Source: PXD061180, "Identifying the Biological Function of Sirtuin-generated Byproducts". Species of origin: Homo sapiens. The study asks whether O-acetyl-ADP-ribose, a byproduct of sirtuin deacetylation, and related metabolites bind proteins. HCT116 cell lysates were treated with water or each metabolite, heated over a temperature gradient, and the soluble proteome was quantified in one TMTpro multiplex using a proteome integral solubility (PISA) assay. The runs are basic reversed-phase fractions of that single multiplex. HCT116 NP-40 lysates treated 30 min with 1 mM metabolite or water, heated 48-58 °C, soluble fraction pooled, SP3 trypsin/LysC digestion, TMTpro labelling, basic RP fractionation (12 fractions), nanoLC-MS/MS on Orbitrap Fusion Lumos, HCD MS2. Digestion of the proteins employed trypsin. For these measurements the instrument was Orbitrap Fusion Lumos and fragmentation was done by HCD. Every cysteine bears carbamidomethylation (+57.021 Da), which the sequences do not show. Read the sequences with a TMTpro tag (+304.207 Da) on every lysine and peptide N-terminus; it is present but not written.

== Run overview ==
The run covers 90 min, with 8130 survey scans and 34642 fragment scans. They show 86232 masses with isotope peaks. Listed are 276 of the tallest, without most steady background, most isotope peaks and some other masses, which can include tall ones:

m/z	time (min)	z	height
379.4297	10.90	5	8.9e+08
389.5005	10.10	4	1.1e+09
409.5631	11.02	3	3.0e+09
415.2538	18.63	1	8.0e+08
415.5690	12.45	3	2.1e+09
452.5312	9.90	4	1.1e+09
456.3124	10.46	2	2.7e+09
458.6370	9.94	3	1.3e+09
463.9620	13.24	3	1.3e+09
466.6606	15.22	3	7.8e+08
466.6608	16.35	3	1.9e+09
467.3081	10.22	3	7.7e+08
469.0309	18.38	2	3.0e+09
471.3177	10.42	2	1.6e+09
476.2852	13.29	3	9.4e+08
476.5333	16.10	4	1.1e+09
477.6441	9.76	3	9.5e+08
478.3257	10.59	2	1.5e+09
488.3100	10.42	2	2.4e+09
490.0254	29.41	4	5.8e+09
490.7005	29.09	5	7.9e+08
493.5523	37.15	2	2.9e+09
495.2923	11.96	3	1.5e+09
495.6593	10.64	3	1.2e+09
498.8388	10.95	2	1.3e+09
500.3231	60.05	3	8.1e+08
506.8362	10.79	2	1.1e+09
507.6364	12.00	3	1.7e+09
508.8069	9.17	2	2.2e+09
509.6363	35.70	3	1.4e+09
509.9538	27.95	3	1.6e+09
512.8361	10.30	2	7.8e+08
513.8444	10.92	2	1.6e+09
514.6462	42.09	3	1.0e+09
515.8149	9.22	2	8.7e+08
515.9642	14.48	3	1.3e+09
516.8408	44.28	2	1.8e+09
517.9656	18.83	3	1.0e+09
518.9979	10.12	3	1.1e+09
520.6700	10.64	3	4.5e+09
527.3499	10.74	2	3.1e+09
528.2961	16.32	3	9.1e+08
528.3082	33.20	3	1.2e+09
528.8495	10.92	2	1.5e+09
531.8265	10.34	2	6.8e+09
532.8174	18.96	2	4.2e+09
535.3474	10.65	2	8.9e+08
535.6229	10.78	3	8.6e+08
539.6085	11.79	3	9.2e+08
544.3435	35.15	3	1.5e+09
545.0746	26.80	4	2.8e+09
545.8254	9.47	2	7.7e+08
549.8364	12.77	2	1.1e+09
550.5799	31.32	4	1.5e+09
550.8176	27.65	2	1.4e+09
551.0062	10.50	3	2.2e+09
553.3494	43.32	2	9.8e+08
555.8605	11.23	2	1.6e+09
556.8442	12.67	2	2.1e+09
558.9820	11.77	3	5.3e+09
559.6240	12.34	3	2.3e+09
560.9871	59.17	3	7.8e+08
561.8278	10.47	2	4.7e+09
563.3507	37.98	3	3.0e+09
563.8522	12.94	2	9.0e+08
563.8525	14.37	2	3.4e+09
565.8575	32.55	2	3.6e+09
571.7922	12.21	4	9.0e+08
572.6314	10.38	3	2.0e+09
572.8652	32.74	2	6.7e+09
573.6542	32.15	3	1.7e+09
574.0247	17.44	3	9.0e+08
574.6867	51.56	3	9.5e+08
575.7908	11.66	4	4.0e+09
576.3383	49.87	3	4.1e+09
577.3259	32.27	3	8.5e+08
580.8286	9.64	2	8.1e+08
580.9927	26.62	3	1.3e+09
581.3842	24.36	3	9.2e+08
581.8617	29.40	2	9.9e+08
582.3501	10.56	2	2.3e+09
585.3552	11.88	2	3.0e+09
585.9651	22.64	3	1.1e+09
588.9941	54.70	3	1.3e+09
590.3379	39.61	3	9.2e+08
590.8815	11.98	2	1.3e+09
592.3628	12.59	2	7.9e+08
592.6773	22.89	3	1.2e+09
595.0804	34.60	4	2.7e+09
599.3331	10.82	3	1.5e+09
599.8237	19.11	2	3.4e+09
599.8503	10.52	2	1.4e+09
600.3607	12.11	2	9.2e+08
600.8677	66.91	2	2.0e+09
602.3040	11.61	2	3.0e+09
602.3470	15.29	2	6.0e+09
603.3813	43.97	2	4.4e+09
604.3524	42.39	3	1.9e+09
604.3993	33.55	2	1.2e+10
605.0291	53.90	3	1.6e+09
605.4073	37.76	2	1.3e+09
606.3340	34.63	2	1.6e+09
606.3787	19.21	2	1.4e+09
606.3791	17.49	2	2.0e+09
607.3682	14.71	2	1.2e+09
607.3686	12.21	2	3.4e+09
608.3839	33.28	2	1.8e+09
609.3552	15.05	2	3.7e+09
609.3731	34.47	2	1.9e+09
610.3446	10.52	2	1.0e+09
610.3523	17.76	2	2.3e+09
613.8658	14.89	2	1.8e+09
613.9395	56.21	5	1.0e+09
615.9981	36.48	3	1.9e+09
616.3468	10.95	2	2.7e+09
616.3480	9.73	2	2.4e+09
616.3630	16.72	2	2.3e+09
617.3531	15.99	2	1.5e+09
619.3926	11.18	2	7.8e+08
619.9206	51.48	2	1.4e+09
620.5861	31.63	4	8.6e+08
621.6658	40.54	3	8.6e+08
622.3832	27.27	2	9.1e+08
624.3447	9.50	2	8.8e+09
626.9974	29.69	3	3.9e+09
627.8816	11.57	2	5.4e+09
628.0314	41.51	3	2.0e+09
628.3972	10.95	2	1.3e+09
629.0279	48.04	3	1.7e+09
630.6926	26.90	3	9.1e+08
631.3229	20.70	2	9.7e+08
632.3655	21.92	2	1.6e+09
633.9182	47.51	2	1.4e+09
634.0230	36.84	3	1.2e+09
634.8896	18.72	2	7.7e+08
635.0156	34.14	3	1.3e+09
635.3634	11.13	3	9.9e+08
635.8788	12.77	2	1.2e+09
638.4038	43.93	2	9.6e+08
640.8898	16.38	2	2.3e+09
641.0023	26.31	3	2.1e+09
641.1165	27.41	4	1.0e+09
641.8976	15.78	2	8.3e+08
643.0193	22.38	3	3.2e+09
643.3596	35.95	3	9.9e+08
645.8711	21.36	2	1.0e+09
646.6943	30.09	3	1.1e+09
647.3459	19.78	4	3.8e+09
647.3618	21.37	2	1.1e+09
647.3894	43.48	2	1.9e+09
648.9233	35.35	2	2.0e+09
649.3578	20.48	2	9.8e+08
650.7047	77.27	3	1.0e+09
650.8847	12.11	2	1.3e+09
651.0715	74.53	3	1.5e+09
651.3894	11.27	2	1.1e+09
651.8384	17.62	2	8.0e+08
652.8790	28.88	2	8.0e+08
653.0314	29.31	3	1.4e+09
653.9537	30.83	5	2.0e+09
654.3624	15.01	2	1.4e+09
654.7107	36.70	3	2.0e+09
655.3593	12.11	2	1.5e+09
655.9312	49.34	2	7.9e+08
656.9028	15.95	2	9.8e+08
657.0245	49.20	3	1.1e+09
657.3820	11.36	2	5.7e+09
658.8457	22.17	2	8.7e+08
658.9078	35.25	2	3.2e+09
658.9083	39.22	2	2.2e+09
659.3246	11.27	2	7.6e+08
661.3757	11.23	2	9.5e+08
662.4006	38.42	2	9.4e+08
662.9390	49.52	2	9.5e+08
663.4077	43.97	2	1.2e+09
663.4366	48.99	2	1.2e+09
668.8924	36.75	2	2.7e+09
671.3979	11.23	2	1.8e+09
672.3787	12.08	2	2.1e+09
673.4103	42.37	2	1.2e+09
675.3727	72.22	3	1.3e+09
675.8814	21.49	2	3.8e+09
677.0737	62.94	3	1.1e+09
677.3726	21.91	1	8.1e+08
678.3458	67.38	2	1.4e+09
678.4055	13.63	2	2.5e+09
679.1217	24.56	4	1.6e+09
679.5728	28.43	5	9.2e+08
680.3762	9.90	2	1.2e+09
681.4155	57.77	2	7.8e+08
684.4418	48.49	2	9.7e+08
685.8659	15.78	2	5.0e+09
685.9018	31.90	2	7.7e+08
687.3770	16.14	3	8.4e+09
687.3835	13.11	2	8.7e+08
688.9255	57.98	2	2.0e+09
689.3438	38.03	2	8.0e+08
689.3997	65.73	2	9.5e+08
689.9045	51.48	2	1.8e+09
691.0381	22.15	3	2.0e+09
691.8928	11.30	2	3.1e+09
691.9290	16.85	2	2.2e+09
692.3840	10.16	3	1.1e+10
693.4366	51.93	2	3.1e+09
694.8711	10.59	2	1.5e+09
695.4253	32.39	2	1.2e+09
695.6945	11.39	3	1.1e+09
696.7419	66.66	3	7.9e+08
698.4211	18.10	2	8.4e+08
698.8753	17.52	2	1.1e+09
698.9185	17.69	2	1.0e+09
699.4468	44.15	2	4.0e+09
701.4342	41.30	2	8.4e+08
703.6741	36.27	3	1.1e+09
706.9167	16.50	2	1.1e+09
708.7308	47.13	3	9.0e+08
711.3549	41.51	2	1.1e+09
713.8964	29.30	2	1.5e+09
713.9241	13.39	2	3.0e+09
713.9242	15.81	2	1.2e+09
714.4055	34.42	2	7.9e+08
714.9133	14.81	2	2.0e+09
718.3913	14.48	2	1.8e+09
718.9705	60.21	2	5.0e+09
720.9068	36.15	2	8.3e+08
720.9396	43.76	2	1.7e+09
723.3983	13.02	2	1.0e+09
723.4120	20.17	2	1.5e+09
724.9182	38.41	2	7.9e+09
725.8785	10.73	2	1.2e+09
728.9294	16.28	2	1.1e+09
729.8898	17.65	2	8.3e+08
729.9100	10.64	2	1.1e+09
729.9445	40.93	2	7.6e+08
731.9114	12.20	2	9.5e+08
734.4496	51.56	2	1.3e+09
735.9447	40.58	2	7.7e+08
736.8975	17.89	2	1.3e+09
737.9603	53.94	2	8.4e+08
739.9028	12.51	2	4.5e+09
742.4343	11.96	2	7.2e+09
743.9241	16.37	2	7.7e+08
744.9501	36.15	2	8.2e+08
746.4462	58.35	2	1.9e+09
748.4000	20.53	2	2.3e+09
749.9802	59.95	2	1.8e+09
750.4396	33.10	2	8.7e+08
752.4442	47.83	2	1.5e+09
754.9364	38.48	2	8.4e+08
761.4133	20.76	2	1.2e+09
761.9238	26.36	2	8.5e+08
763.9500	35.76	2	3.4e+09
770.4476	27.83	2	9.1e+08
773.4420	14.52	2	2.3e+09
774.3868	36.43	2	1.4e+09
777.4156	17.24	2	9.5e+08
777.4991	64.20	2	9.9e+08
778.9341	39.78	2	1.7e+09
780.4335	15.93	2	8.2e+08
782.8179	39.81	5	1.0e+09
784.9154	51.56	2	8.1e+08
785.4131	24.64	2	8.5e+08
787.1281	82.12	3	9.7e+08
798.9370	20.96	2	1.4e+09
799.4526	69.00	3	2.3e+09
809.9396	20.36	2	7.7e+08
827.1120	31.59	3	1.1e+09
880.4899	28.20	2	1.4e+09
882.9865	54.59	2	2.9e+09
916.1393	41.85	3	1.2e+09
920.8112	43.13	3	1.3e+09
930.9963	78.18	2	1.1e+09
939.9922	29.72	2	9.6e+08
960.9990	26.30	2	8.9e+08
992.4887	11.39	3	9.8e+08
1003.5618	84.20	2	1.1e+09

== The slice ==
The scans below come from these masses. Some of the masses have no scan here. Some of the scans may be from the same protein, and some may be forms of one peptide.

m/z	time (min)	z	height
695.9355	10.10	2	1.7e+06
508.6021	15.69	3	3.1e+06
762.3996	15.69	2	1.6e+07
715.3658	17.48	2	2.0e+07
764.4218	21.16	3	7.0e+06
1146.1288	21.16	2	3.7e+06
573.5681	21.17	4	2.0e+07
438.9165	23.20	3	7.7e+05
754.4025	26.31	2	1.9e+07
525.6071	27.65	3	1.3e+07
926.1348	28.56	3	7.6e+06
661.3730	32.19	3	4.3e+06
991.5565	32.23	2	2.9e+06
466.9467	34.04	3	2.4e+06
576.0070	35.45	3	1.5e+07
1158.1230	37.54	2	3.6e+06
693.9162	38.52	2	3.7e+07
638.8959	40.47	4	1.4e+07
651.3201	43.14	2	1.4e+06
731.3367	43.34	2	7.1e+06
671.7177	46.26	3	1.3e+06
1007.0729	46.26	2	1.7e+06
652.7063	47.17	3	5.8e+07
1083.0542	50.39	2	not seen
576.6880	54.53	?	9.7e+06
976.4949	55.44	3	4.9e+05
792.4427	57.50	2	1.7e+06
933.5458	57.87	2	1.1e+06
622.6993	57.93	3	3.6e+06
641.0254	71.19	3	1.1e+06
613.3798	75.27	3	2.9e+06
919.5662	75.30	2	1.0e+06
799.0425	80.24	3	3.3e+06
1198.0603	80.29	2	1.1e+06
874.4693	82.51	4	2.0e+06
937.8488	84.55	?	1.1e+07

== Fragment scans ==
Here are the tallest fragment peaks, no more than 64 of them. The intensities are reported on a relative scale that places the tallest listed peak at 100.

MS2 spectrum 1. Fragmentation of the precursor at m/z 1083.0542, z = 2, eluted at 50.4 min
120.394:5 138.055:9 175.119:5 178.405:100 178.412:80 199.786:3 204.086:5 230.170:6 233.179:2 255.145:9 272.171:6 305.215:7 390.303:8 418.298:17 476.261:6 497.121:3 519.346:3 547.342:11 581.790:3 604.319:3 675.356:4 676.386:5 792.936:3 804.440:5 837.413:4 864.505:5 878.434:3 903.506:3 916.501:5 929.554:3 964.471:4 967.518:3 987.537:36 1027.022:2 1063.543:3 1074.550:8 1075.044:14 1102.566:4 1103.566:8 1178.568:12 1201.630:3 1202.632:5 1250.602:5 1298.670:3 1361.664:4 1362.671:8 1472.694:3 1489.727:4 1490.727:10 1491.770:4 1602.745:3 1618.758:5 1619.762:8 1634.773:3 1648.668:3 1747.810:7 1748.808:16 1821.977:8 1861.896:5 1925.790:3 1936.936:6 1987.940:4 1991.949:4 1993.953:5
Peaks accounted for:
* 175.119 = y1
* 255.145 = y2-NH3
* 272.171 = y2
* 305.215 = cleaved tag
* 390.303 = a1
* 418.298 = b1
* 476.261 = y4
* 519.346 = a2
* 547.342 = b2
* 604.319 = y5
* 675.356 = y6
* 676.386 = b3
* 804.440 = b4
* 916.501 = y8
* 964.471 = b5
* 987.537 = y9
* 1063.543 = b6
* 1074.550 = parent-NH3++
* 1075.044 = parent-NH3++ isotope
* 1102.566 = y10
* 1178.568 = b7
* 1201.630 = y11
* 1202.632 = y11 isotope
* 1361.664 = y12
* 1472.694 = y13-NH3
* 1489.727 = y13
* 1618.758 = y14
* 1619.762 = y14 isotope
* 1747.810 = y15
Potential peptides:
1) LEEQCVDALQAQGFPR [confident]

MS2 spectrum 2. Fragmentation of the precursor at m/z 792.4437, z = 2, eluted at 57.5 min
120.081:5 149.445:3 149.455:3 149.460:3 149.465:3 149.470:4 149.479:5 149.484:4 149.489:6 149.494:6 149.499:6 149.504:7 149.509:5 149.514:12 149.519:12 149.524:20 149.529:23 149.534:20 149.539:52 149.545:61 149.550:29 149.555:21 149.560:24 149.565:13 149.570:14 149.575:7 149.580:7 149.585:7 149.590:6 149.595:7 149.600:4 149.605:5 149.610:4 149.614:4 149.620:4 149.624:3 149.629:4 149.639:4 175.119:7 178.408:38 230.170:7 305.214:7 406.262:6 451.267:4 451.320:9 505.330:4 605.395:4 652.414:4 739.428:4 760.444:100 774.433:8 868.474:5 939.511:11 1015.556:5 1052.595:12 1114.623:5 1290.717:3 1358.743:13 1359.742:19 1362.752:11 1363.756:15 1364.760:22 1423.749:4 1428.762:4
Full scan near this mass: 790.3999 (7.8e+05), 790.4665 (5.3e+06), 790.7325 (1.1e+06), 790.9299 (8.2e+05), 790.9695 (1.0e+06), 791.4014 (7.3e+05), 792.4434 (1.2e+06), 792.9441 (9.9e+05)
Peaks accounted for:
* 120.081 = immonium F
* 175.119 = y1
* 305.214 = cleaved tag
* 406.262 = b1
* 505.330 = b2
* 652.414 = y6-CH4SO
* 739.428 = b4
* 760.444 = parent-CH4SO++
* 868.474 = b5
* 939.511 = b6
* 1015.556 = y9-CH4SO
* 1052.595 = b7
* 1114.623 = y10-CH4SO
Potential peptides:
1) TVSFEALPIM(+15.99)R [fairly confident]

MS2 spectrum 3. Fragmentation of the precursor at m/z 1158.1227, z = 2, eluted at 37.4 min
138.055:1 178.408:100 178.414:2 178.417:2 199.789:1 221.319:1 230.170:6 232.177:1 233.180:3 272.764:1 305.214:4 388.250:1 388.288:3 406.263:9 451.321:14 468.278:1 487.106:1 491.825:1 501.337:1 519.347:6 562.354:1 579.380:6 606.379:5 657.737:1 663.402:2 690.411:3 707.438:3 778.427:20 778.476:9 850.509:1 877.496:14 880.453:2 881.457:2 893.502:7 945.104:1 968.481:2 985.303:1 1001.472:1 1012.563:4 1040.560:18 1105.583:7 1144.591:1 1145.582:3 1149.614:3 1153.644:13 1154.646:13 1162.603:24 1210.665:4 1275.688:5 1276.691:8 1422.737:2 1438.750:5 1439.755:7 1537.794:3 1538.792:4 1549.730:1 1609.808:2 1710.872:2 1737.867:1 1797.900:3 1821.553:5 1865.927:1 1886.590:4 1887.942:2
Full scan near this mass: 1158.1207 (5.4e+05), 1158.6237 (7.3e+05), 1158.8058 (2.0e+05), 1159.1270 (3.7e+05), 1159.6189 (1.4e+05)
Peaks accounted for:
* 305.214 = cleaved tag
* 406.263 = b1
* 451.321 = y1
* 501.337 = b2-H2O
* 519.347 = b2
* 562.354 = y2-NH3
* 579.380 = y2
* 606.379 = b3
* 663.402 = b4
* 690.411 = y3-NH3
* 707.438 = y3
* 778.427 = b5
* 778.476 = y4
* 877.496 = b6
* 893.502 = y5
* 1012.563 = a7
* 1040.560 = b7
* 1105.583 = y7
* 1144.591 = y8-H2O
* 1145.582 = y8-NH3
* 1149.614 = parent-NH3++
* 1153.644 = b8
* 1154.646 = b8 isotope
* 1162.603 = y8
* 1210.665 = b9
* 1275.688 = y9
* 1276.691 = y9 isotope
* 1422.737 = b11
* 1438.750 = y10
* 1439.755 = y10 isotope
Potential peptides:
1) TISGDVYIGPDDAQQK [confident]

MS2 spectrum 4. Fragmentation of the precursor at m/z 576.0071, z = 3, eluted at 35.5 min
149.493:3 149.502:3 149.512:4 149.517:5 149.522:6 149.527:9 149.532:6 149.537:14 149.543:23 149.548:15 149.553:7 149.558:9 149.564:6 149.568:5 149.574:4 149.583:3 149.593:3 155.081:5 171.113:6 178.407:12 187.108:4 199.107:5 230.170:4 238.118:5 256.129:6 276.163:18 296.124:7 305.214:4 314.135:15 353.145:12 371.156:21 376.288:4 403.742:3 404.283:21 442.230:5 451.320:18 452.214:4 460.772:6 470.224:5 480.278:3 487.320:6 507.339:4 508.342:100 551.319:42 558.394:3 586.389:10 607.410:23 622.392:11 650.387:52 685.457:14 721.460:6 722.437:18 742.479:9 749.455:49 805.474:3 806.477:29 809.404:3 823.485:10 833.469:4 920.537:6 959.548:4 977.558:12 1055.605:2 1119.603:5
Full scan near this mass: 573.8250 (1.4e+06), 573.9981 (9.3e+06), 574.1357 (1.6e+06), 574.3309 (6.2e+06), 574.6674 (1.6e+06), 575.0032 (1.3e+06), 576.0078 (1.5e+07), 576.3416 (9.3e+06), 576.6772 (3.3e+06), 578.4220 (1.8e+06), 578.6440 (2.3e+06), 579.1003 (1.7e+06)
Peaks accounted for:
* 155.081 = internal GP
* 171.113 = internal PT-CO
* 199.107 = internal PT
* 238.118 = internal GPT-H2O
* 256.129 = internal GPT
* 296.124 = internal PTD-H2O
* 305.214 = cleaved tag
* 314.135 = internal PTD
* 371.156 = internal GPTD
* 376.288 = a1
* 404.283 = b1
* 451.320 = y1
* 460.772 = y6++
* 470.224 = internal PTDVG
* 480.278 = y7-H2O++
* 487.320 = b2-CH4SO
* 508.342 = y2
* 551.319 = b2
* 586.389 = b3-CH4SO
* 607.410 = y3
* 622.392 = a3
* 650.387 = b3
* 685.457 = b4-CH4SO
* 721.460 = a4
* 722.437 = y4
* 742.479 = b5-CH4SO
* 749.455 = b4
* 805.474 = y5-H2O
* 806.477 = b5
* 823.485 = y5
* 920.537 = y6
* 959.548 = y7-H2O
* 977.558 = y7
* 1055.605 = b8-CH4SO
* 1119.603 = b8
Potential peptides:
1) VM(+15.99)VVGPTDVGK [confident]

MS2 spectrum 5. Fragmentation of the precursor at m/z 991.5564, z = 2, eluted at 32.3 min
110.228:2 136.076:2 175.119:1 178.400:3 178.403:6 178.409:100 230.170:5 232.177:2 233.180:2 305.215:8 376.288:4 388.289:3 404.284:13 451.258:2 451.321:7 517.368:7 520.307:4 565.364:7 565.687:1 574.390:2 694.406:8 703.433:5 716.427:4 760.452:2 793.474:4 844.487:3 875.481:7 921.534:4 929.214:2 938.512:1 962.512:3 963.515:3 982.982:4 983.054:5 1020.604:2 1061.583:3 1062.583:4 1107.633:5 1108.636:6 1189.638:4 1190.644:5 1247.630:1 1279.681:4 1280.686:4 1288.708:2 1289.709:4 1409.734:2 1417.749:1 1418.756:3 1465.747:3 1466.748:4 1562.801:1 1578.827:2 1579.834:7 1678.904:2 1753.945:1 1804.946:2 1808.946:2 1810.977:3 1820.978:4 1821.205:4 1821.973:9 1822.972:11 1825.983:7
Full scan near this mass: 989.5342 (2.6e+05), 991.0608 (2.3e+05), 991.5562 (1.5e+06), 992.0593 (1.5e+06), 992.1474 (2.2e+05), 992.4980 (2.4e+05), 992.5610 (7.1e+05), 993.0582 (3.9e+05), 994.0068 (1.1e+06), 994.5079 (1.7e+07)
Peaks accounted for:
* 305.215 = cleaved tag
* 376.288 = a1
* 404.284 = b1
* 451.321 = y1
* 517.368 = b2
* 565.364 = y2
* 574.390 = b3
* 694.406 = y3
* 703.433 = b4
* 760.452 = b5
* 793.474 = y4
* 875.481 = b6
* 921.534 = y5
* 962.512 = b7
* 963.515 = b7 isotope
* 1020.604 = y6
* 1061.583 = b8
* 1062.583 = b8 isotope
* 1107.633 = y7
* 1108.636 = y7 isotope
* 1189.638 = b9
* 1190.644 = b9 isotope
* 1279.681 = y9
* 1280.686 = y9 isotope
* 1288.708 = b10
* 1417.749 = b11
* 1465.747 = y11
* 1466.748 = y11 isotope
* 1578.827 = y12
Potential peptides:
1) VLGEGDSVQVENK [confident]

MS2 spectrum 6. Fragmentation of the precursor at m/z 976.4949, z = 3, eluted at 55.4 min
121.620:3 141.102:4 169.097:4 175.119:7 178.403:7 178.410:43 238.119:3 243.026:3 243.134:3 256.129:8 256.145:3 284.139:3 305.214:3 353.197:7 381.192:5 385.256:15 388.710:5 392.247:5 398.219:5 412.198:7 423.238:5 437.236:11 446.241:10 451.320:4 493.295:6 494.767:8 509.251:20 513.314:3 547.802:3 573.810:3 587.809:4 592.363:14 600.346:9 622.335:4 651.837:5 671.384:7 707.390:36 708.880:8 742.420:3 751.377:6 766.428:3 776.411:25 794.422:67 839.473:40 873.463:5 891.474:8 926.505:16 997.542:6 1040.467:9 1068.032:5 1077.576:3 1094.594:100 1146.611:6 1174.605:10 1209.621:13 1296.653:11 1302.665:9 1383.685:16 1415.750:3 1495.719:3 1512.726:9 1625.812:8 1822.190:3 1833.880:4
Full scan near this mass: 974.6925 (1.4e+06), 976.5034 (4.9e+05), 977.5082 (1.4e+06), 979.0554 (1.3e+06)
Peaks accounted for:
* 141.102 = internal PA-CO
* 169.097 = internal PA
* 175.119 = y1
* 238.119 = internal PAS-H2O
* 243.134 = internal LE
* 256.129 = internal PAS
* 256.145 = internal PW-CO
* 284.139 = internal PW
* 305.214 = cleaved tag
* 381.192 = internal PPW
* 385.256 = y3
* 392.247 = b1
* 412.198 = internal PWQ
* 493.295 = b2
* 509.251 = internal PPWQ
* 513.314 = y4
* 547.802 = y11++
* 592.363 = b3
* 600.346 = y5
* 622.335 = internal PPWQL
* 671.384 = y6
* 707.390 = b4
* 742.420 = y7
* 751.377 = internal PPWQLE
* 766.428 = a5
* 776.411 = b5-H2O
* 794.422 = b5
* 839.473 = y8
* 873.463 = b6-H2O
* 891.474 = b6
* 926.505 = y9
* 997.542 = y10
* 1077.576 = y11-NH3
* 1094.594 = y11
* 1146.611 = a8
* 1174.605 = b8
* 1209.621 = y12
* 1296.653 = y13
* 1302.665 = b9
* 1383.685 = y14
* 1415.750 = b10
* 1512.726 = y15
* 1625.812 = y16
* 1833.880 = b14
Potential peptides:
1) STVDSPPWQLESSDPASPAASQPLR [confident]

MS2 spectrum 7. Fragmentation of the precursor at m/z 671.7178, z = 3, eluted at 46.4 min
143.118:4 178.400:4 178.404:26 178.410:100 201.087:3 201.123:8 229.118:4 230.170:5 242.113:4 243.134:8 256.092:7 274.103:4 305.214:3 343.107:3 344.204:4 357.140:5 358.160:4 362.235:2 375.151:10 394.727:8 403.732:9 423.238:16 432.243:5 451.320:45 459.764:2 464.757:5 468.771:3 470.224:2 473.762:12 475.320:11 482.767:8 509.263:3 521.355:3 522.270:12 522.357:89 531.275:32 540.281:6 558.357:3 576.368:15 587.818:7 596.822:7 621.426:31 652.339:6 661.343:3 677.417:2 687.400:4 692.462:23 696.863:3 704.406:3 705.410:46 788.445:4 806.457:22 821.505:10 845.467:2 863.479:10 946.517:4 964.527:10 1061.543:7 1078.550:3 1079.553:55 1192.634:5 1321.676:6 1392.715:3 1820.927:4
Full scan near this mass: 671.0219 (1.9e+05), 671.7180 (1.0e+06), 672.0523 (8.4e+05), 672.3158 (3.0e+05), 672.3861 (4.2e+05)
Peaks accounted for:
* 201.087 = internal EA
* 201.123 = internal DL-CO
* 229.118 = internal DL
* 243.134 = internal LE
* 256.092 = internal GTD-H2O
* 274.103 = internal GTD
* 305.214 = cleaved tag
* 358.160 = internal DLE
* 362.235 = b1
* 375.151 = internal TGTD
* 451.320 = y1
* 475.320 = b2
* 522.357 = y2
* 558.357 = b3-H2O
* 576.368 = b3
* 621.426 = y3
* 677.417 = a4
* 687.400 = b4-H2O
* 692.462 = y4
* 705.410 = b4
* 788.445 = b5-H2O
* 806.457 = b5
* 821.505 = y5
* 845.467 = b6-H2O
* 863.479 = b6
* 946.517 = b7-H2O
* 964.527 = b7
* 1061.543 = b8-H2O
* 1079.553 = b8
* 1192.634 = b9
* 1321.676 = b10
* 1392.715 = b11
Potential peptides:
1) GLTETGTDLEAVAK [confident]

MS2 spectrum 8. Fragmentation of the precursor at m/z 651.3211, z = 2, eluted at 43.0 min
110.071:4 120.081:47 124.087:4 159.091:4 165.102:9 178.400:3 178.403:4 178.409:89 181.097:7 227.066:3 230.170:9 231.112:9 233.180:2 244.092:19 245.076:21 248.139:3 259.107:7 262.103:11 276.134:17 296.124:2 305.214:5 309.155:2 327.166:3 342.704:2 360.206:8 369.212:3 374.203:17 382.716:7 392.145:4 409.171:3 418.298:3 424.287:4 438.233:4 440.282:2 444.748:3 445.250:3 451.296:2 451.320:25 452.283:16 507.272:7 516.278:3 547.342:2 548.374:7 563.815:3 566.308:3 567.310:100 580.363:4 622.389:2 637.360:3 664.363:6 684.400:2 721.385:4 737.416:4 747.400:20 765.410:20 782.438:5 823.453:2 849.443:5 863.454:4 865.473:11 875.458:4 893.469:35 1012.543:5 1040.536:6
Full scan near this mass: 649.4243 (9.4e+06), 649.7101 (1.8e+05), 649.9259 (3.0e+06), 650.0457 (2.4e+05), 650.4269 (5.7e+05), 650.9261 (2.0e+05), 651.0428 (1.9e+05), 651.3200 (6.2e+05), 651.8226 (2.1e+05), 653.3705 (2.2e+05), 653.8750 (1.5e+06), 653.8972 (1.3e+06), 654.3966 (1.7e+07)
Peaks accounted for:
* 120.081 = immonium F
* 244.092 = y2-H2O
* 245.076 = y2-NH3
* 248.139 = internal QF-CO
* 262.103 = y2
* 276.134 = internal QF
* 305.214 = cleaved tag
* 309.155 = internal PTQ-H2O
* 327.166 = internal PTQ
* 392.145 = y3-NH3
* 409.171 = y3
* 424.287 = a1
* 452.283 = b1
* 567.310 = b2
* 664.363 = b3
* 737.416 = a4
* 747.400 = b4-H2O
* 765.410 = b4
* 865.473 = a5
* 875.458 = b5-H2O
* 893.469 = b5
* 1012.543 = a6
* 1040.536 = b6
Potential peptides:
1) FDPTQFQD [confident]

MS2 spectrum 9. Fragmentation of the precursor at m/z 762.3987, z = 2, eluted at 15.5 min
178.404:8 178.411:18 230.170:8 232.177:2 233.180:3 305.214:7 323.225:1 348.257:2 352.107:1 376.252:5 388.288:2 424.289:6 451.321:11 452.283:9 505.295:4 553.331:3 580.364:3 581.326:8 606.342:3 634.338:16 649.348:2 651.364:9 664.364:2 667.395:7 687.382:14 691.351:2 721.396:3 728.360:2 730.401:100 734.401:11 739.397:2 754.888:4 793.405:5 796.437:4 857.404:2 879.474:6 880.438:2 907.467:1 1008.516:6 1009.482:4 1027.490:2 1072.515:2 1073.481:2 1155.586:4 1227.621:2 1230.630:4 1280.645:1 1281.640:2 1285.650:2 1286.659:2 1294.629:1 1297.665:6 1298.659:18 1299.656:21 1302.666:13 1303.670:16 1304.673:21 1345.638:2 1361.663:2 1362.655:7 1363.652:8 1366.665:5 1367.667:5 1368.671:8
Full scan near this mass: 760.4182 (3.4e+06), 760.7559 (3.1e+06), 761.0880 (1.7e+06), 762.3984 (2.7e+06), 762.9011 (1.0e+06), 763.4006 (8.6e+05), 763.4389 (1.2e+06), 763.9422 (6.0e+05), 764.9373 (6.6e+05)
Peaks accounted for:
* 305.214 = cleaved tag
* 424.289 = a1
* 451.321 = y1
* 452.283 = b1
* 553.331 = a2
* 580.364 = y2
* 581.326 = b2
* 664.364 = b3-CH4SO
* 667.395 = y3
* 728.360 = b3
* 730.401 = parent-CH4SO++
* 793.405 = b4-CH4SO
* 796.437 = y4
* 857.404 = b4
* 879.474 = y5-CH4SO
* 880.438 = b5-CH4SO
* 1008.516 = y6-CH4SO
* 1009.482 = b6-CH4SO
* 1072.515 = y6
* 1073.481 = b6
Potential peptides:
1) FEM(+15.99)ESEK [fairly confident]

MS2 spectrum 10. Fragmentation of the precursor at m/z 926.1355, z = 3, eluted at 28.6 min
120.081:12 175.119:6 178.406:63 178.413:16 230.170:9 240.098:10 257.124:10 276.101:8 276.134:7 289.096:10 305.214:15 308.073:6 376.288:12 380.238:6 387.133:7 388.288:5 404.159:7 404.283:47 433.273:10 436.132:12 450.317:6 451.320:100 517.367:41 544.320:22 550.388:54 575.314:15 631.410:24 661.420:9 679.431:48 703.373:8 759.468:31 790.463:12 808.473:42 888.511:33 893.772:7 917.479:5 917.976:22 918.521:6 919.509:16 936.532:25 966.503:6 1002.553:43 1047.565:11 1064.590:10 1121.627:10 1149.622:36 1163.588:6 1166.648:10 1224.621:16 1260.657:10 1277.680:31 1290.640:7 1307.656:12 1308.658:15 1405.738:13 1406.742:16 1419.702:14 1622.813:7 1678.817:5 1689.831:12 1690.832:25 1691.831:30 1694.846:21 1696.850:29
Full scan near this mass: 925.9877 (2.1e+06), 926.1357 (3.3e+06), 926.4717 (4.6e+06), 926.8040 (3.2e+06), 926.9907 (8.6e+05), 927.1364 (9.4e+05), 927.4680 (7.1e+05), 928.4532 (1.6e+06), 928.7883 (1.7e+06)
Peaks accounted for:
* 120.081 = immonium F
* 257.124 = internal QQ
* 276.101 = internal QM(+15.99)
* 276.134 = internal FQ
* 289.096 = internal CQ
* 305.214 = cleaved tag
* 308.073 = internal M(+15.99)C
* 376.288 = a1
* 404.159 = internal QQM(+15.99)
* 404.283 = b1
* 436.132 = internal QM(+15.99)C
* 451.320 = y1
* 517.367 = b2
* 550.388 = y2
* 631.410 = b3
* 661.420 = y3-H2O
* 679.431 = y3
* 759.468 = b4
* 790.463 = y4-H2O
* 808.473 = y4
* 888.511 = b5
* 918.521 = y5-H2O
* 919.509 = y5-NH3
* 936.532 = y5
* 1002.553 = b6
* 1047.565 = y6-NH3
* 1064.590 = y6
* 1121.627 = a7
* 1149.622 = b7
* 1224.621 = y7
* 1260.657 = b8-NH3
* 1277.680 = b8
* 1307.656 = y8-CH4SO
* 1308.658 = y8-CH4SO isotope
* 1405.738 = b9
* 1406.742 = b9 isotope
Potential peptides:
1) VINQENFQQM(+15.99)CQQEEVK [confident]

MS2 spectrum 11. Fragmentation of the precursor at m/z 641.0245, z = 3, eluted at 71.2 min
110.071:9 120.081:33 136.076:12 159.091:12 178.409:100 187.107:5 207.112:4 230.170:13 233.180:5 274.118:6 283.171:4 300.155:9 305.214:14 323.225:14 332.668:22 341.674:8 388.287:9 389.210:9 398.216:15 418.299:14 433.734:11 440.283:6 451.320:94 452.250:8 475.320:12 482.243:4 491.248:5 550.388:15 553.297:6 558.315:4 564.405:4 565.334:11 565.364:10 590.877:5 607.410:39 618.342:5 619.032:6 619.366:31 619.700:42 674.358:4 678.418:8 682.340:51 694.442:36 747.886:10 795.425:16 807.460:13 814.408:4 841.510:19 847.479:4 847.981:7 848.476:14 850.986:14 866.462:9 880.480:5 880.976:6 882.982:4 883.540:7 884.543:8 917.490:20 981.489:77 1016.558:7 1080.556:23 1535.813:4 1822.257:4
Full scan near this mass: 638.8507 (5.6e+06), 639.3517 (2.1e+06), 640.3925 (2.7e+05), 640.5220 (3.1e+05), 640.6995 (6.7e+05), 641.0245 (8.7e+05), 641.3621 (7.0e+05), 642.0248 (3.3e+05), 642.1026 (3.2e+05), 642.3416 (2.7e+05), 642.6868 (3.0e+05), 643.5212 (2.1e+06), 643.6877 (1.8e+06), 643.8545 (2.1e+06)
Peaks accounted for:
* 120.081 = immonium F
* 300.155 = internal LAD
* 305.214 = cleaved tag
* 451.320 = y1
* 452.250 = b1
* 550.388 = y2
* 553.297 = b2
* 607.410 = y3
* 618.342 = b3-CH4SO
* 682.340 = b3
* 694.442 = y4
* 795.425 = b4
* 841.510 = y5
* 866.462 = b5
* 917.490 = b6-CH4SO
* 981.489 = b6
* 1016.558 = b7-CH4SO
* 1080.556 = b7
Potential peptides:
1) M(+15.99)TELADVFSGVK [confident]

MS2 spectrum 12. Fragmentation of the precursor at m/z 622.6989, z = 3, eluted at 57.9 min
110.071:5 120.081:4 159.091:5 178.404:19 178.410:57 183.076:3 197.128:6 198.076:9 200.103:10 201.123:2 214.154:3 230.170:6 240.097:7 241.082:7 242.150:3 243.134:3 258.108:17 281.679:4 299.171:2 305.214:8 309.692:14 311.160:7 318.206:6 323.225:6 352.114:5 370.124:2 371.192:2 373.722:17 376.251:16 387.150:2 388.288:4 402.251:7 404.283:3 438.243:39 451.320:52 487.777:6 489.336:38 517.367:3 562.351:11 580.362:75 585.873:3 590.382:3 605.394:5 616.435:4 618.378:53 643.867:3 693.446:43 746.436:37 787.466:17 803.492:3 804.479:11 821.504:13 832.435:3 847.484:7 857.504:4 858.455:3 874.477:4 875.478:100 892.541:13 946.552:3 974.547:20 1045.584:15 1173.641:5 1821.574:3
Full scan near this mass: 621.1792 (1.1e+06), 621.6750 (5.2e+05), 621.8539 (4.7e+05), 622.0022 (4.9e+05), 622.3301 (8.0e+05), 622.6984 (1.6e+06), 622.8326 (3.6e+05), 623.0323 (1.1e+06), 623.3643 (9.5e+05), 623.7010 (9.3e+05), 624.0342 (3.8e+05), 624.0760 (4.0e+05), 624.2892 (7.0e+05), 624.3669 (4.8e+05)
Peaks accounted for:
* 200.103 = internal AQ
* 214.154 = internal QL-CO
* 240.097 = internal EQ-H2O
* 242.150 = internal QL
* 243.134 = internal LE
* 258.108 = internal EQ
* 281.679 = y2-H2O++
* 299.171 = internal VAQ
* 305.214 = cleaved tag
* 371.192 = internal LEQ
* 376.251 = b1
* 387.150 = internal EQE
* 402.251 = y4-H2O++
* 451.320 = y1
* 489.336 = b2
* 562.351 = y2-H2O
* 580.362 = y2
* 590.382 = a3
* 618.378 = b3
* 693.446 = y3
* 746.436 = b4
* 803.492 = y4-H2O
* 804.479 = y4-NH3
* 821.504 = y4
* 847.484 = a5
* 858.455 = b5-NH3
* 875.478 = b5
* 892.541 = y5
* 946.552 = a6
* 974.547 = b6
* 1045.584 = b7
* 1173.641 = b8
Potential peptides:
1) ALEQEVAQLEK [confident]

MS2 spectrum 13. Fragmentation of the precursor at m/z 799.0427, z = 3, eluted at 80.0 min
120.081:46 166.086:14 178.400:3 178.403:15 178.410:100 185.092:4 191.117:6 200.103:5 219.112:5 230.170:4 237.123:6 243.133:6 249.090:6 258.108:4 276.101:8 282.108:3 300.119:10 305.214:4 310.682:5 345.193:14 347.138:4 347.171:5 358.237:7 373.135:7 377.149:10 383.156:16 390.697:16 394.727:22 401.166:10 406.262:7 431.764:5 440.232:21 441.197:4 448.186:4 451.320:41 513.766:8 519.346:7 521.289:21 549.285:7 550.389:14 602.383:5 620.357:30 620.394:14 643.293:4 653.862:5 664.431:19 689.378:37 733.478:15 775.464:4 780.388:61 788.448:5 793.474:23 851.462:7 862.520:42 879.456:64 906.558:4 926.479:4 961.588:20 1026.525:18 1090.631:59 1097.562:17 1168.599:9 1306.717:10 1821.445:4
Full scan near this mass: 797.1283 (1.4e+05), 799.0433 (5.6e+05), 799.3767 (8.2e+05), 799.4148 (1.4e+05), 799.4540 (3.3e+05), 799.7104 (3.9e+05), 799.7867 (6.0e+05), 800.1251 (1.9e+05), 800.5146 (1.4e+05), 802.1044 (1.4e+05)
Peaks accounted for:
* 120.081 = immonium F
* 166.086 = y1
* 219.112 = y2-H2O
* 237.123 = y2
* 305.214 = cleaved tag
* 347.138 = internal M(+15.99)QA
* 347.171 = y3-H2O
* 373.135 = internal QED
* 377.149 = internal TM(+15.99)Q
* 406.262 = b1
* 448.186 = internal TM(+15.99)QA
* 521.289 = b2
* 620.357 = b3
* 780.388 = b4
* 851.462 = a5
* 879.456 = b5
* 1026.525 = b6
* 1097.562 = b7
* 1168.599 = b8
Potential peptides:
1) TDVCVFAAQEDLETM(+15.99)QAF [confident]

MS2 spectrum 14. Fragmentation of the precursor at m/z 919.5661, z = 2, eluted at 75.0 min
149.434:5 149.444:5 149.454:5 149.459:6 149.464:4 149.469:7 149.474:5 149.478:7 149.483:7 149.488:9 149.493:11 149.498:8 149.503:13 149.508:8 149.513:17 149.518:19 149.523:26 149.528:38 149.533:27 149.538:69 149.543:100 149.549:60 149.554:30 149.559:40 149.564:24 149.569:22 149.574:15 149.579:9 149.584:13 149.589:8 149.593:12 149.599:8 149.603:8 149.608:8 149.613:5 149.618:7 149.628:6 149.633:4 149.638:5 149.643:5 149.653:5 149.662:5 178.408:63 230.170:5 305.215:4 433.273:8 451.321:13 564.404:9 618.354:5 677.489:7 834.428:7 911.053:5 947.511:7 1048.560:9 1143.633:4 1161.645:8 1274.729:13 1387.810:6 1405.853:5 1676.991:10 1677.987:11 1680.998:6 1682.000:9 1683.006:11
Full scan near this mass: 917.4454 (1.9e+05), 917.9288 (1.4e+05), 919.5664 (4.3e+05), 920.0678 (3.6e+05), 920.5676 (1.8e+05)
Peaks accounted for:
* 305.215 = cleaved tag
* 433.273 = b1
* 451.321 = y1
* 564.404 = y2
* 618.354 = b3
* 677.489 = y3
* 834.428 = b5
* 911.053 = parent-NH3++
* 947.511 = b6
* 1048.560 = b7
* 1143.633 = b8-H2O
* 1161.645 = b8
* 1274.729 = b9
* 1387.810 = b10
* 1405.853 = y10
Potential peptides:
1) QGQSELTLLLK [fairly confident]

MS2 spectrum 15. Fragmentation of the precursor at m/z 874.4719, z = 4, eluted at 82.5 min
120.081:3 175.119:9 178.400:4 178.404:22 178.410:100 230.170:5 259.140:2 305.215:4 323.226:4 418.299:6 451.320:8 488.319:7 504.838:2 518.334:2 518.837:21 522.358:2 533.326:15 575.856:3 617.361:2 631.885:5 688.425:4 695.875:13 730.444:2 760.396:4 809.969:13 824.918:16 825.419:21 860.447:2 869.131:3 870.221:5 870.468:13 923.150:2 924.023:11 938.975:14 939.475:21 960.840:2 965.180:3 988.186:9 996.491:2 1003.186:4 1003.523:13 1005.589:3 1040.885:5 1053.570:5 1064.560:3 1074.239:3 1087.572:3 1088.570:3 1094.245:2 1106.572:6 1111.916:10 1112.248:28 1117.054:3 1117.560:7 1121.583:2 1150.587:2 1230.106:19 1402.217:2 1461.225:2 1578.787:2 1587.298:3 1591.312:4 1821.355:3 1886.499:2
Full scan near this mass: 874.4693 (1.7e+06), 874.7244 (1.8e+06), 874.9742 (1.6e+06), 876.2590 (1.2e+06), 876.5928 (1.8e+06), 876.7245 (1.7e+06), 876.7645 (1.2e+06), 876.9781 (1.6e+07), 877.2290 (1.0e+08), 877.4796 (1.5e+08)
Peaks accounted for:
* 120.081 = immonium F
* 175.119 = y1
* 259.140 = y2-NH3
* 305.215 = cleaved tag
* 418.299 = b1
* 488.319 = y4
* 518.837 = b4++
* 533.326 = b2
* 617.361 = y5
* 631.885 = b6++
* 688.425 = b7++
* 695.875 = y11++
* 730.444 = y6
* 760.396 = y12++
* 809.969 = b9++
* 824.918 = y13++
* 825.419 = y13++ isotope
* 870.221 = parent-NH3++++
* 870.468 = parent-NH3++++ isotope
* 924.023 = b11++
* 938.975 = y15++
* 939.475 = y15++ isotope
* 988.186 = y22+++
* 996.491 = y16++
* 1003.186 = b20+++
* 1003.523 = b20+++ isotope
* 1040.885 = b21+++
* 1087.572 = y9
* 1088.570 = y9 isotope
* 1117.054 = y18++
* 1117.560 = y18++ isotope
* 1230.106 = y20++
Potential peptides:
1) LDAKPELQDLDEEFRENNIEIVTR [confident]

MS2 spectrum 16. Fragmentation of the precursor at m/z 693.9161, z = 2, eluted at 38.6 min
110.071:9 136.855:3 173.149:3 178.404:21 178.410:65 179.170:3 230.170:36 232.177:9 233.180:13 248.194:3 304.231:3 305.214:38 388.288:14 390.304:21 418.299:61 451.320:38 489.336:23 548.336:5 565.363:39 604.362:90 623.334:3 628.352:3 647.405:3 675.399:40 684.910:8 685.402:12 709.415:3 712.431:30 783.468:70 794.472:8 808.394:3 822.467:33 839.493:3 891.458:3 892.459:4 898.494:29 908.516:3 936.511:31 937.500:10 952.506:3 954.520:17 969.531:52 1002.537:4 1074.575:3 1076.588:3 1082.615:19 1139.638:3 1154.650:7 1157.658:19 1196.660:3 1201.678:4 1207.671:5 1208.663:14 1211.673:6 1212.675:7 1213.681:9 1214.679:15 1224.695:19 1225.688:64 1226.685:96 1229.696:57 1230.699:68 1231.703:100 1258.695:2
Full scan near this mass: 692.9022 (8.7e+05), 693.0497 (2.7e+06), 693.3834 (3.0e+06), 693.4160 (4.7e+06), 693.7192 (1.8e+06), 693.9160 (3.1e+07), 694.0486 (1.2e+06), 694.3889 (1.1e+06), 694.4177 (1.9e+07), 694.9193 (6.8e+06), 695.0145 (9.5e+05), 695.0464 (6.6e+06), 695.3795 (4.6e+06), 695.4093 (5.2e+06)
Peaks accounted for:
* 305.214 = cleaved tag
* 390.304 = a1
* 418.299 = b1
* 451.320 = y1
* 489.336 = b2
* 548.336 = y2-NH3
* 565.363 = y2
* 604.362 = b3
* 647.405 = a4
* 675.399 = b4
* 684.910 = parent-H2O++
* 685.402 = parent-NH3++
* 712.431 = y3
* 783.468 = y4
* 794.472 = a5
* 822.467 = b5
* 898.494 = y5
* 908.516 = a6
* 936.511 = b6
* 952.506 = y6-NH3
* 969.531 = y6
Potential peptides:
1) LADAFNK [confident]

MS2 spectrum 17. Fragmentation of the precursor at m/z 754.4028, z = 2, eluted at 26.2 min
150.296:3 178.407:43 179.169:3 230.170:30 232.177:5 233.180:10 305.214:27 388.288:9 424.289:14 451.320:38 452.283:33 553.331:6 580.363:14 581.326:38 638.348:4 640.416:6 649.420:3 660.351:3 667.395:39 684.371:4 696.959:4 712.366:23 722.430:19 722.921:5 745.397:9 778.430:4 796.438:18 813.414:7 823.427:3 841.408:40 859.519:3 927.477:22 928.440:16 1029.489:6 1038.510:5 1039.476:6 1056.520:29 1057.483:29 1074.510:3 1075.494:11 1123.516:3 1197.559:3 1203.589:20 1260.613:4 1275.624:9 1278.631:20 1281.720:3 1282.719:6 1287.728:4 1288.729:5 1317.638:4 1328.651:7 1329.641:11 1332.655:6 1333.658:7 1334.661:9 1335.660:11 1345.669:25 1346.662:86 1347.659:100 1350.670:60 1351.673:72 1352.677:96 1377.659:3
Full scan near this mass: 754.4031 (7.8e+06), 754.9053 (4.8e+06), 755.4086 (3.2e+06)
Relative to scan 9, this peptide measures about 15.99 Da lighter. Shared peaks include that scan's b1, b2, y1, y2, y3 and y4. Shifted by that mass: scan 9's b3 to 712.366, b4 to 841.408, b6 to 1057.483, y6 to 1056.520.
Peaks accounted for:
* 305.214 = cleaved tag
* 424.289 = a1
* 451.320 = y1
* 452.283 = b1
* 553.331 = a2
* 580.363 = y2
* 581.326 = b2
* 667.395 = y3
* 684.371 = a3
* 712.366 = b3
* 745.397 = parent-H2O++
* 778.430 = y4-H2O
* 796.438 = y4
* 813.414 = a4
* 841.408 = b4
* 927.477 = y5
* 928.440 = b5
* 1029.489 = a6
* 1038.510 = y6-H2O
* 1039.476 = b6-H2O
* 1056.520 = y6
* 1057.483 = b6
Potential peptides:
1) FEMESEK [confident]

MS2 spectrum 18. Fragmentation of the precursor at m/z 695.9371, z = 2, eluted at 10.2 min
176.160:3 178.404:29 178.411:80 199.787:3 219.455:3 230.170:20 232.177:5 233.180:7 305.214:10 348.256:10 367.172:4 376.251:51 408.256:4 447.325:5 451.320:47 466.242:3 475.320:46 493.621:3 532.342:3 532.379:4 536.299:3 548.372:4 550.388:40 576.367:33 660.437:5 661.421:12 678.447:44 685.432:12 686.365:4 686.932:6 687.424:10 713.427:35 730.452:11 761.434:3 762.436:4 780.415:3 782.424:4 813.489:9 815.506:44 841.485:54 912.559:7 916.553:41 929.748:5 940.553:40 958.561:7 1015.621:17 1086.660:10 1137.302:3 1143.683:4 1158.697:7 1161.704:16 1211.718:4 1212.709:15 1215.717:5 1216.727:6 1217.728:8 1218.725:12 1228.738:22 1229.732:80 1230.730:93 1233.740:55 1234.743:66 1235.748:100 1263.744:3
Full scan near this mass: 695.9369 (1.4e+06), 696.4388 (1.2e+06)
Peaks accounted for:
* 305.214 = cleaved tag
* 348.256 = a1
* 367.172 = internal THQ
* 376.251 = b1
* 408.256 = y4++
* 447.325 = a2
* 451.320 = y1
* 466.242 = internal VTHQ
* 475.320 = b2
* 532.379 = y2-H2O
* 548.372 = a3
* 550.388 = y2
* 576.367 = b3
* 660.437 = y3-H2O
* 661.421 = y3-NH3
* 678.447 = y3
* 685.432 = a4
* 686.932 = parent-H2O++
* 687.424 = parent-NH3++
* 713.427 = b4
* 813.489 = a5
* 815.506 = y4
* 841.485 = b5
* 912.559 = a6
* 916.553 = y5
* 940.553 = b6
* 1015.621 = y6
Potential peptides:
1) AVTHQVK [confident]

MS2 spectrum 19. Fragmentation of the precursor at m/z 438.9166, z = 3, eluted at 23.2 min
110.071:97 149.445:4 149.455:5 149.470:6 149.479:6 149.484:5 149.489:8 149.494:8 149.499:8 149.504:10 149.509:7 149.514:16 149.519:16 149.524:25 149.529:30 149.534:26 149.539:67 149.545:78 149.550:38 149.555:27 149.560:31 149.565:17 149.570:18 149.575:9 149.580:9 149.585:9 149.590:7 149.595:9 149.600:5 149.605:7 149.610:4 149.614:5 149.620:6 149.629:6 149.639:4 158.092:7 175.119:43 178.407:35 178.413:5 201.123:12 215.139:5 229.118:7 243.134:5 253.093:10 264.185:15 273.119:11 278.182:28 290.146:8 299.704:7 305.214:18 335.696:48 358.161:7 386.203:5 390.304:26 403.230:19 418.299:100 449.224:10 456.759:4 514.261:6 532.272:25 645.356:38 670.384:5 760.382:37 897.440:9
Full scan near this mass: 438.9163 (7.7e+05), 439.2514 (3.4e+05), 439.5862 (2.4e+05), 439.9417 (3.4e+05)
Peaks accounted for:
* 110.071 = immonium H
* 158.092 = y1-NH3
* 175.119 = y1
* 201.123 = internal DL-CO
* 215.139 = internal LE-CO
* 229.118 = internal DL
* 243.134 = internal LE
* 253.093 = internal HD
* 273.119 = y2-NH3
* 278.182 = b2++
* 290.146 = y2
* 305.214 = cleaved tag
* 335.696 = b3++
* 358.161 = internal DLE
* 386.203 = y3-NH3
* 390.304 = a1
* 403.230 = y3
* 418.299 = b1
* 449.224 = y7++
* 456.759 = b5++
* 514.261 = y4-H2O
* 532.272 = y4
* 645.356 = y5
* 670.384 = b3
* 760.382 = y6
* 897.440 = y7
Potential peptides:
1) LHDLELDR [confident]

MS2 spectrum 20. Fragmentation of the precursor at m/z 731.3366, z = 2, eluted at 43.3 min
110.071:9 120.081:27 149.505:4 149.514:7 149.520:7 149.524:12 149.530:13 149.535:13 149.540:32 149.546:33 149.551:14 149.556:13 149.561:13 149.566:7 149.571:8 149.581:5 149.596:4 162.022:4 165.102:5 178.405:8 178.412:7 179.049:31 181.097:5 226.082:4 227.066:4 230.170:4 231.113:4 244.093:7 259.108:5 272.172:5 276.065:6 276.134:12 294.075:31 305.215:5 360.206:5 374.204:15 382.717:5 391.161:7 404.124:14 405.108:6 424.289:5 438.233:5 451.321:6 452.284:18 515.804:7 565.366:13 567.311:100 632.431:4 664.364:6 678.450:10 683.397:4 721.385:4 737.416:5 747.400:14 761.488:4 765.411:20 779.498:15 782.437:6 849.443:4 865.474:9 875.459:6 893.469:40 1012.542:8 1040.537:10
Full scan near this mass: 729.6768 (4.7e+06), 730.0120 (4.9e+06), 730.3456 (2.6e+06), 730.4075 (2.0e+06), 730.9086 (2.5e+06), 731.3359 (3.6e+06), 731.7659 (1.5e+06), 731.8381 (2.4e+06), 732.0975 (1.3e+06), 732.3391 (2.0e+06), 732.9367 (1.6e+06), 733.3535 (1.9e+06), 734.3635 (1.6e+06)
Relative to scan 8, this peptide measures about 160.03 Da heavier. The peaks in common include scan 8's b1, b2, b3, b4, b5 and b6.
Peaks accounted for:
* 120.081 = immonium F
* 179.049 = y1
* 244.093 = internal QD
* 276.065 = y2-H2O
* 276.134 = internal QF
* 294.075 = y2
* 305.215 = cleaved tag
* 391.161 = internal FQD
* 404.124 = y3-H2O
* 405.108 = y3-NH3
* 424.289 = a1
* 452.284 = b1
* 567.311 = b2
* 664.364 = b3
* 737.416 = a4
* 747.400 = b4-H2O
* 765.411 = b4
* 865.474 = a5
* 875.459 = b5-H2O
* 893.469 = b5
* 1012.542 = a6
* 1040.537 = b6
Potential peptides:
1) FDPTQFQDC [confident]

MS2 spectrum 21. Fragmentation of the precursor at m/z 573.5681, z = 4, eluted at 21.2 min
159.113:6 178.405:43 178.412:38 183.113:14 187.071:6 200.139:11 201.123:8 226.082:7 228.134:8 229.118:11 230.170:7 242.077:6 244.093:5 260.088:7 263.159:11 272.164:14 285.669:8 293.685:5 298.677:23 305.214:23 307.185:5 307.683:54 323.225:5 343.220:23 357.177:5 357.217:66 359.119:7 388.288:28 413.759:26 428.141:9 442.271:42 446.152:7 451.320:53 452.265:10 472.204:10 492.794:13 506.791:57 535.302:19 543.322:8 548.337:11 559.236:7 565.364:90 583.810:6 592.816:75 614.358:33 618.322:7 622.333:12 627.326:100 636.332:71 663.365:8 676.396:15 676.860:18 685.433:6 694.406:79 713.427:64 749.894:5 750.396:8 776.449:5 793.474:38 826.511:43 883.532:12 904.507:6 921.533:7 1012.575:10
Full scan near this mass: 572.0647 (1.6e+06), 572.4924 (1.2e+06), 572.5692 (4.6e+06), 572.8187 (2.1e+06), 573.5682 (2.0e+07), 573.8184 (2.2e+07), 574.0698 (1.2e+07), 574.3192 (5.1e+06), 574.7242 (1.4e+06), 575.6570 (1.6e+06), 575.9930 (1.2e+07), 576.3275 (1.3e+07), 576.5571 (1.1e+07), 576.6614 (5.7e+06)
Relative to scan 5, this peptide measures about 309.15 Da heavier. Recurring here: that scan's y1, y2, y3, y4 and y5. Shifted by that mass: scan 5's b1 to 713.427 (b4 here), b2 to 826.511 (b5 here), b3 to 883.532 (b6 here), b4 to 1012.575 (b7 here).
Peaks accounted for:
* 187.071 = internal GE
* 200.139 = internal VQ-CO
* 201.123 = internal VE-CO
* 226.082 = internal EN-H2O
* 228.134 = internal VQ
* 229.118 = internal VE
* 242.077 = internal GDS-H2O
* 244.093 = internal EN
* 260.088 = internal GDS
* 263.159 = b2-H2O++
* 272.164 = b2++
* 298.677 = b3-H2O++
* 305.214 = cleaved tag
* 307.683 = b3++
* 357.177 = internal QVE
* 357.217 = b4++
* 359.119 = internal GEGD
* 413.759 = b5++
* 442.271 = b1
* 451.320 = y1
* 452.265 = y5-H2O++
* 506.791 = b7++
* 535.302 = b8++
* 543.322 = b2
* 548.337 = y2-NH3
* 565.364 = y2
* 583.810 = b9-H2O++
* 592.816 = b9++
* 614.358 = b3
* 627.326 = b10-H2O++
* 636.332 = b10++
* 676.396 = y3-H2O
* 676.860 = b11-H2O++
* 685.433 = a4
* 694.406 = y3
* 713.427 = b4
* 749.894 = b12++
* 750.396 = b12++ isotope
* 776.449 = y4-NH3
* 793.474 = y4
* 826.511 = b5
* 883.532 = b6
* 904.507 = y5-NH3
* 921.533 = y5
* 1012.575 = b7
Potential peptides:
1) HTAVLGEGDSVQVENK [confident]

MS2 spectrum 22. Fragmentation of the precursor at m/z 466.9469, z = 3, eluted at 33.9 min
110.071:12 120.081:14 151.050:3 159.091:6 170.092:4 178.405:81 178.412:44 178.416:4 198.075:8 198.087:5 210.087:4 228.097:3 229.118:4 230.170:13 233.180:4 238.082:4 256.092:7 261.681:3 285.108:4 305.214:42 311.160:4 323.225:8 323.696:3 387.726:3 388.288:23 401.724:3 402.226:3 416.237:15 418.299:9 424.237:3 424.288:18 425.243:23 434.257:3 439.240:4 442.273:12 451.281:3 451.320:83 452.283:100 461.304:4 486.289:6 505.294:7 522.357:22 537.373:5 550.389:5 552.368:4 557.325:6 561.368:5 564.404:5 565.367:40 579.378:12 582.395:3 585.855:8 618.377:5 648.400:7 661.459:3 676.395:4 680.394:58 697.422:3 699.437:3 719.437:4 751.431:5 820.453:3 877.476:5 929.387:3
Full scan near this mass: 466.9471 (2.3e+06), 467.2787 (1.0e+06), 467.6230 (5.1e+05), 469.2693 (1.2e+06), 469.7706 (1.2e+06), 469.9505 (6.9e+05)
Peaks accounted for:
* 120.081 = immonium F
* 198.087 = internal AS(-18.01)G
* 229.118 = internal LD
* 238.082 = internal DAS(-18.01)-H2O
* 256.092 = internal DAS(-18.01)
* 261.681 = y2++
* 305.214 = cleaved tag
* 424.288 = a1
* 451.320 = y1
* 452.283 = b1
* 522.357 = y2
* 537.373 = a2
* 561.368 = y3-H2O
* 565.367 = b2
* 579.378 = y3
* 648.400 = y4
* 680.394 = b3
* 719.437 = y5
* 751.431 = b4
* 820.453 = b5
* 877.476 = b6
Potential peptides:
1) FLDAS(-18.01)GAK [fairly confident]

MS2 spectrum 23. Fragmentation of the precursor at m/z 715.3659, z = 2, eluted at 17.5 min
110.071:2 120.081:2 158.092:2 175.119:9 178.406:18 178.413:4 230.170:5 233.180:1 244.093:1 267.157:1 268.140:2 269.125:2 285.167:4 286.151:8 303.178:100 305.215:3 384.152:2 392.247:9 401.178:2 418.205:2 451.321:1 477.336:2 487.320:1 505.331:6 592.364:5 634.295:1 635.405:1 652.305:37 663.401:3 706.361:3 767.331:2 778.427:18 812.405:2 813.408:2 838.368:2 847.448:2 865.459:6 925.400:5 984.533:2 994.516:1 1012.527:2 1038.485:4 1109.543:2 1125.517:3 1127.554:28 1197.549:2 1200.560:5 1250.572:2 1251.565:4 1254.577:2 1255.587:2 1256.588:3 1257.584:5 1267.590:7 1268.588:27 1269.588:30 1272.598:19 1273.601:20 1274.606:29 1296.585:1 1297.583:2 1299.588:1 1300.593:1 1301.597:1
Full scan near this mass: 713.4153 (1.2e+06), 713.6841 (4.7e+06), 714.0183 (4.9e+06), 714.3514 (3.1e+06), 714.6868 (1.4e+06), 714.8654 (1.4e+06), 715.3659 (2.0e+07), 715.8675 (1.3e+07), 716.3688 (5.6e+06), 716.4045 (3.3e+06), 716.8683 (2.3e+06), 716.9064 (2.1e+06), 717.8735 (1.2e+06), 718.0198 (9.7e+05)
Peaks accounted for:
* 120.081 = immonium F
* 158.092 = y1-NH3
* 175.119 = y1
* 244.093 = internal DQ
* 285.167 = y2-H2O
* 286.151 = y2-NH3
* 303.178 = y2
* 305.215 = cleaved tag
* 392.247 = b1
* 401.178 = y3-NH3
* 418.205 = y3
* 477.336 = a2
* 487.320 = b2-H2O
* 505.331 = b2
* 592.364 = b3
* 634.295 = y5-H2O
* 635.405 = a4
* 652.305 = y5
* 663.401 = b4
* 706.361 = parent-H2O++
* 767.331 = y6
* 778.427 = b5
* 838.368 = y7
* 847.448 = b6-H2O
* 865.459 = b6
* 925.400 = y8
* 984.533 = a7
* 994.516 = b7-H2O
* 1012.527 = b7
* 1038.485 = y9
* 1109.543 = b8-H2O
* 1127.554 = b8
Potential peptides:
1) SISADSFDQR [confident]

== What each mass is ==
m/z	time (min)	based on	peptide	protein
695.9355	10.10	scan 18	AVTHQVK	ZC3H15
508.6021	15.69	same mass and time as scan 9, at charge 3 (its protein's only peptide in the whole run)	FEM(+15.99)ESEK	FABP6 (rests on one peptide)
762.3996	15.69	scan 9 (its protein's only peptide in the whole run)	FEM(+15.99)ESEK	FABP6 (rests on one peptide)
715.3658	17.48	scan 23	SISADSFDQR	BCL9
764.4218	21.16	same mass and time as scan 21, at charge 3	HTAVLGEGDSVQVENK	PIR
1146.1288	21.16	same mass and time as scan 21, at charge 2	HTAVLGEGDSVQVENK	PIR
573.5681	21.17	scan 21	HTAVLGEGDSVQVENK	PIR
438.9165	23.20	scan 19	LHDLELDR	CCDC88C
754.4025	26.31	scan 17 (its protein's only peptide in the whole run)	FEMESEK	FABP6 (rests on one peptide)
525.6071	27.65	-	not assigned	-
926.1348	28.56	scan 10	VINQENFQQM(+15.99)CQQEEVK	XPO4
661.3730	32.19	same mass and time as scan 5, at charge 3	VLGEGDSVQVENK	PIR
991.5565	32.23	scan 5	VLGEGDSVQVENK	PIR
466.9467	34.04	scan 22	FLDAS(-18.01)GAK	BZW1
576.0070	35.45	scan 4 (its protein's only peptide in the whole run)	VM(+15.99)VVGPTDVGK	CLP1 (rests on one peptide)
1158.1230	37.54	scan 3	TISGDVYIGPDDAQQK	PIR
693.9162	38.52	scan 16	LADAFNK	XPO4
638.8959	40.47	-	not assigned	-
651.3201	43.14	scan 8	FDPTQFQD	BZW1
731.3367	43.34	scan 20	FDPTQFQDC	BZW1
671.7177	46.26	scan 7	GLTETGTDLEAVAK	BZW1
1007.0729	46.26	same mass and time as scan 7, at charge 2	GLTETGTDLEAVAK	BZW1
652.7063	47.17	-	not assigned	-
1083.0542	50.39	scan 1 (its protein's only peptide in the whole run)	LEEQCVDALQAQGFPR	OPLAH (rests on one peptide)
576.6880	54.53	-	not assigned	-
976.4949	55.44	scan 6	STVDSPPWQLESSDPASPAASQPLR	CCDC88C
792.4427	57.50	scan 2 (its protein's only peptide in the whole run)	TVSFEALPIM(+15.99)R	ANKRD28 (rests on one peptide)
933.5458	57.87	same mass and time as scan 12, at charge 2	ALEQEVAQLEK	CCDC88C
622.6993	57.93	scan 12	ALEQEVAQLEK	CCDC88C
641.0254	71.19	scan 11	M(+15.99)TELADVFSGVK	WASHC5
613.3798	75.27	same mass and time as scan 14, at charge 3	QGQSELTLLLK	BZW1
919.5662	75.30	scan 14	QGQSELTLLLK	BZW1
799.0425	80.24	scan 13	TDVCVFAAQEDLETM(+15.99)QAF	BZW1
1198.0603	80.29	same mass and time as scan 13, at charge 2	TDVCVFAAQEDLETM(+15.99)QAF	BZW1
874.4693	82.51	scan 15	LDAKPELQDLDEEFRENNIEIVTR	WASHC5
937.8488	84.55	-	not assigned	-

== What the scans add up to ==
- Scans 3, 5 and 21: 3 peptides of Pirin (PIR, O00625). These scans cover residues 196-211 and 216-231 of its 290 residues.
- Scans 6, 12 and 19: 3 peptides of Protein Daple (CCDC88C, Q9P219). These scans cover residues 394-401, 822-832 and 1428-1452 of its 2028 residues.
- Scans 7, 8, 13, 14, 20 and 22: 6 peptides of eIF5-mimic protein 2 (BZW1, Q7L1Q6). These scans cover residues 27-35, 39-60, 93-110 and 334-344 of its 419 residues.
- Scans 10 and 16: 2 peptides of Exportin-4 (XPO4, Q9C0E2). These scans cover residues 786-802 and 1109-1115 of its 1151 residues.
- Scans 11 and 15: 2 peptides of WASH complex subunit 5 (WASHC5, Q12768). These scans cover residues 71-94 and 450-461 of its 1159 residues.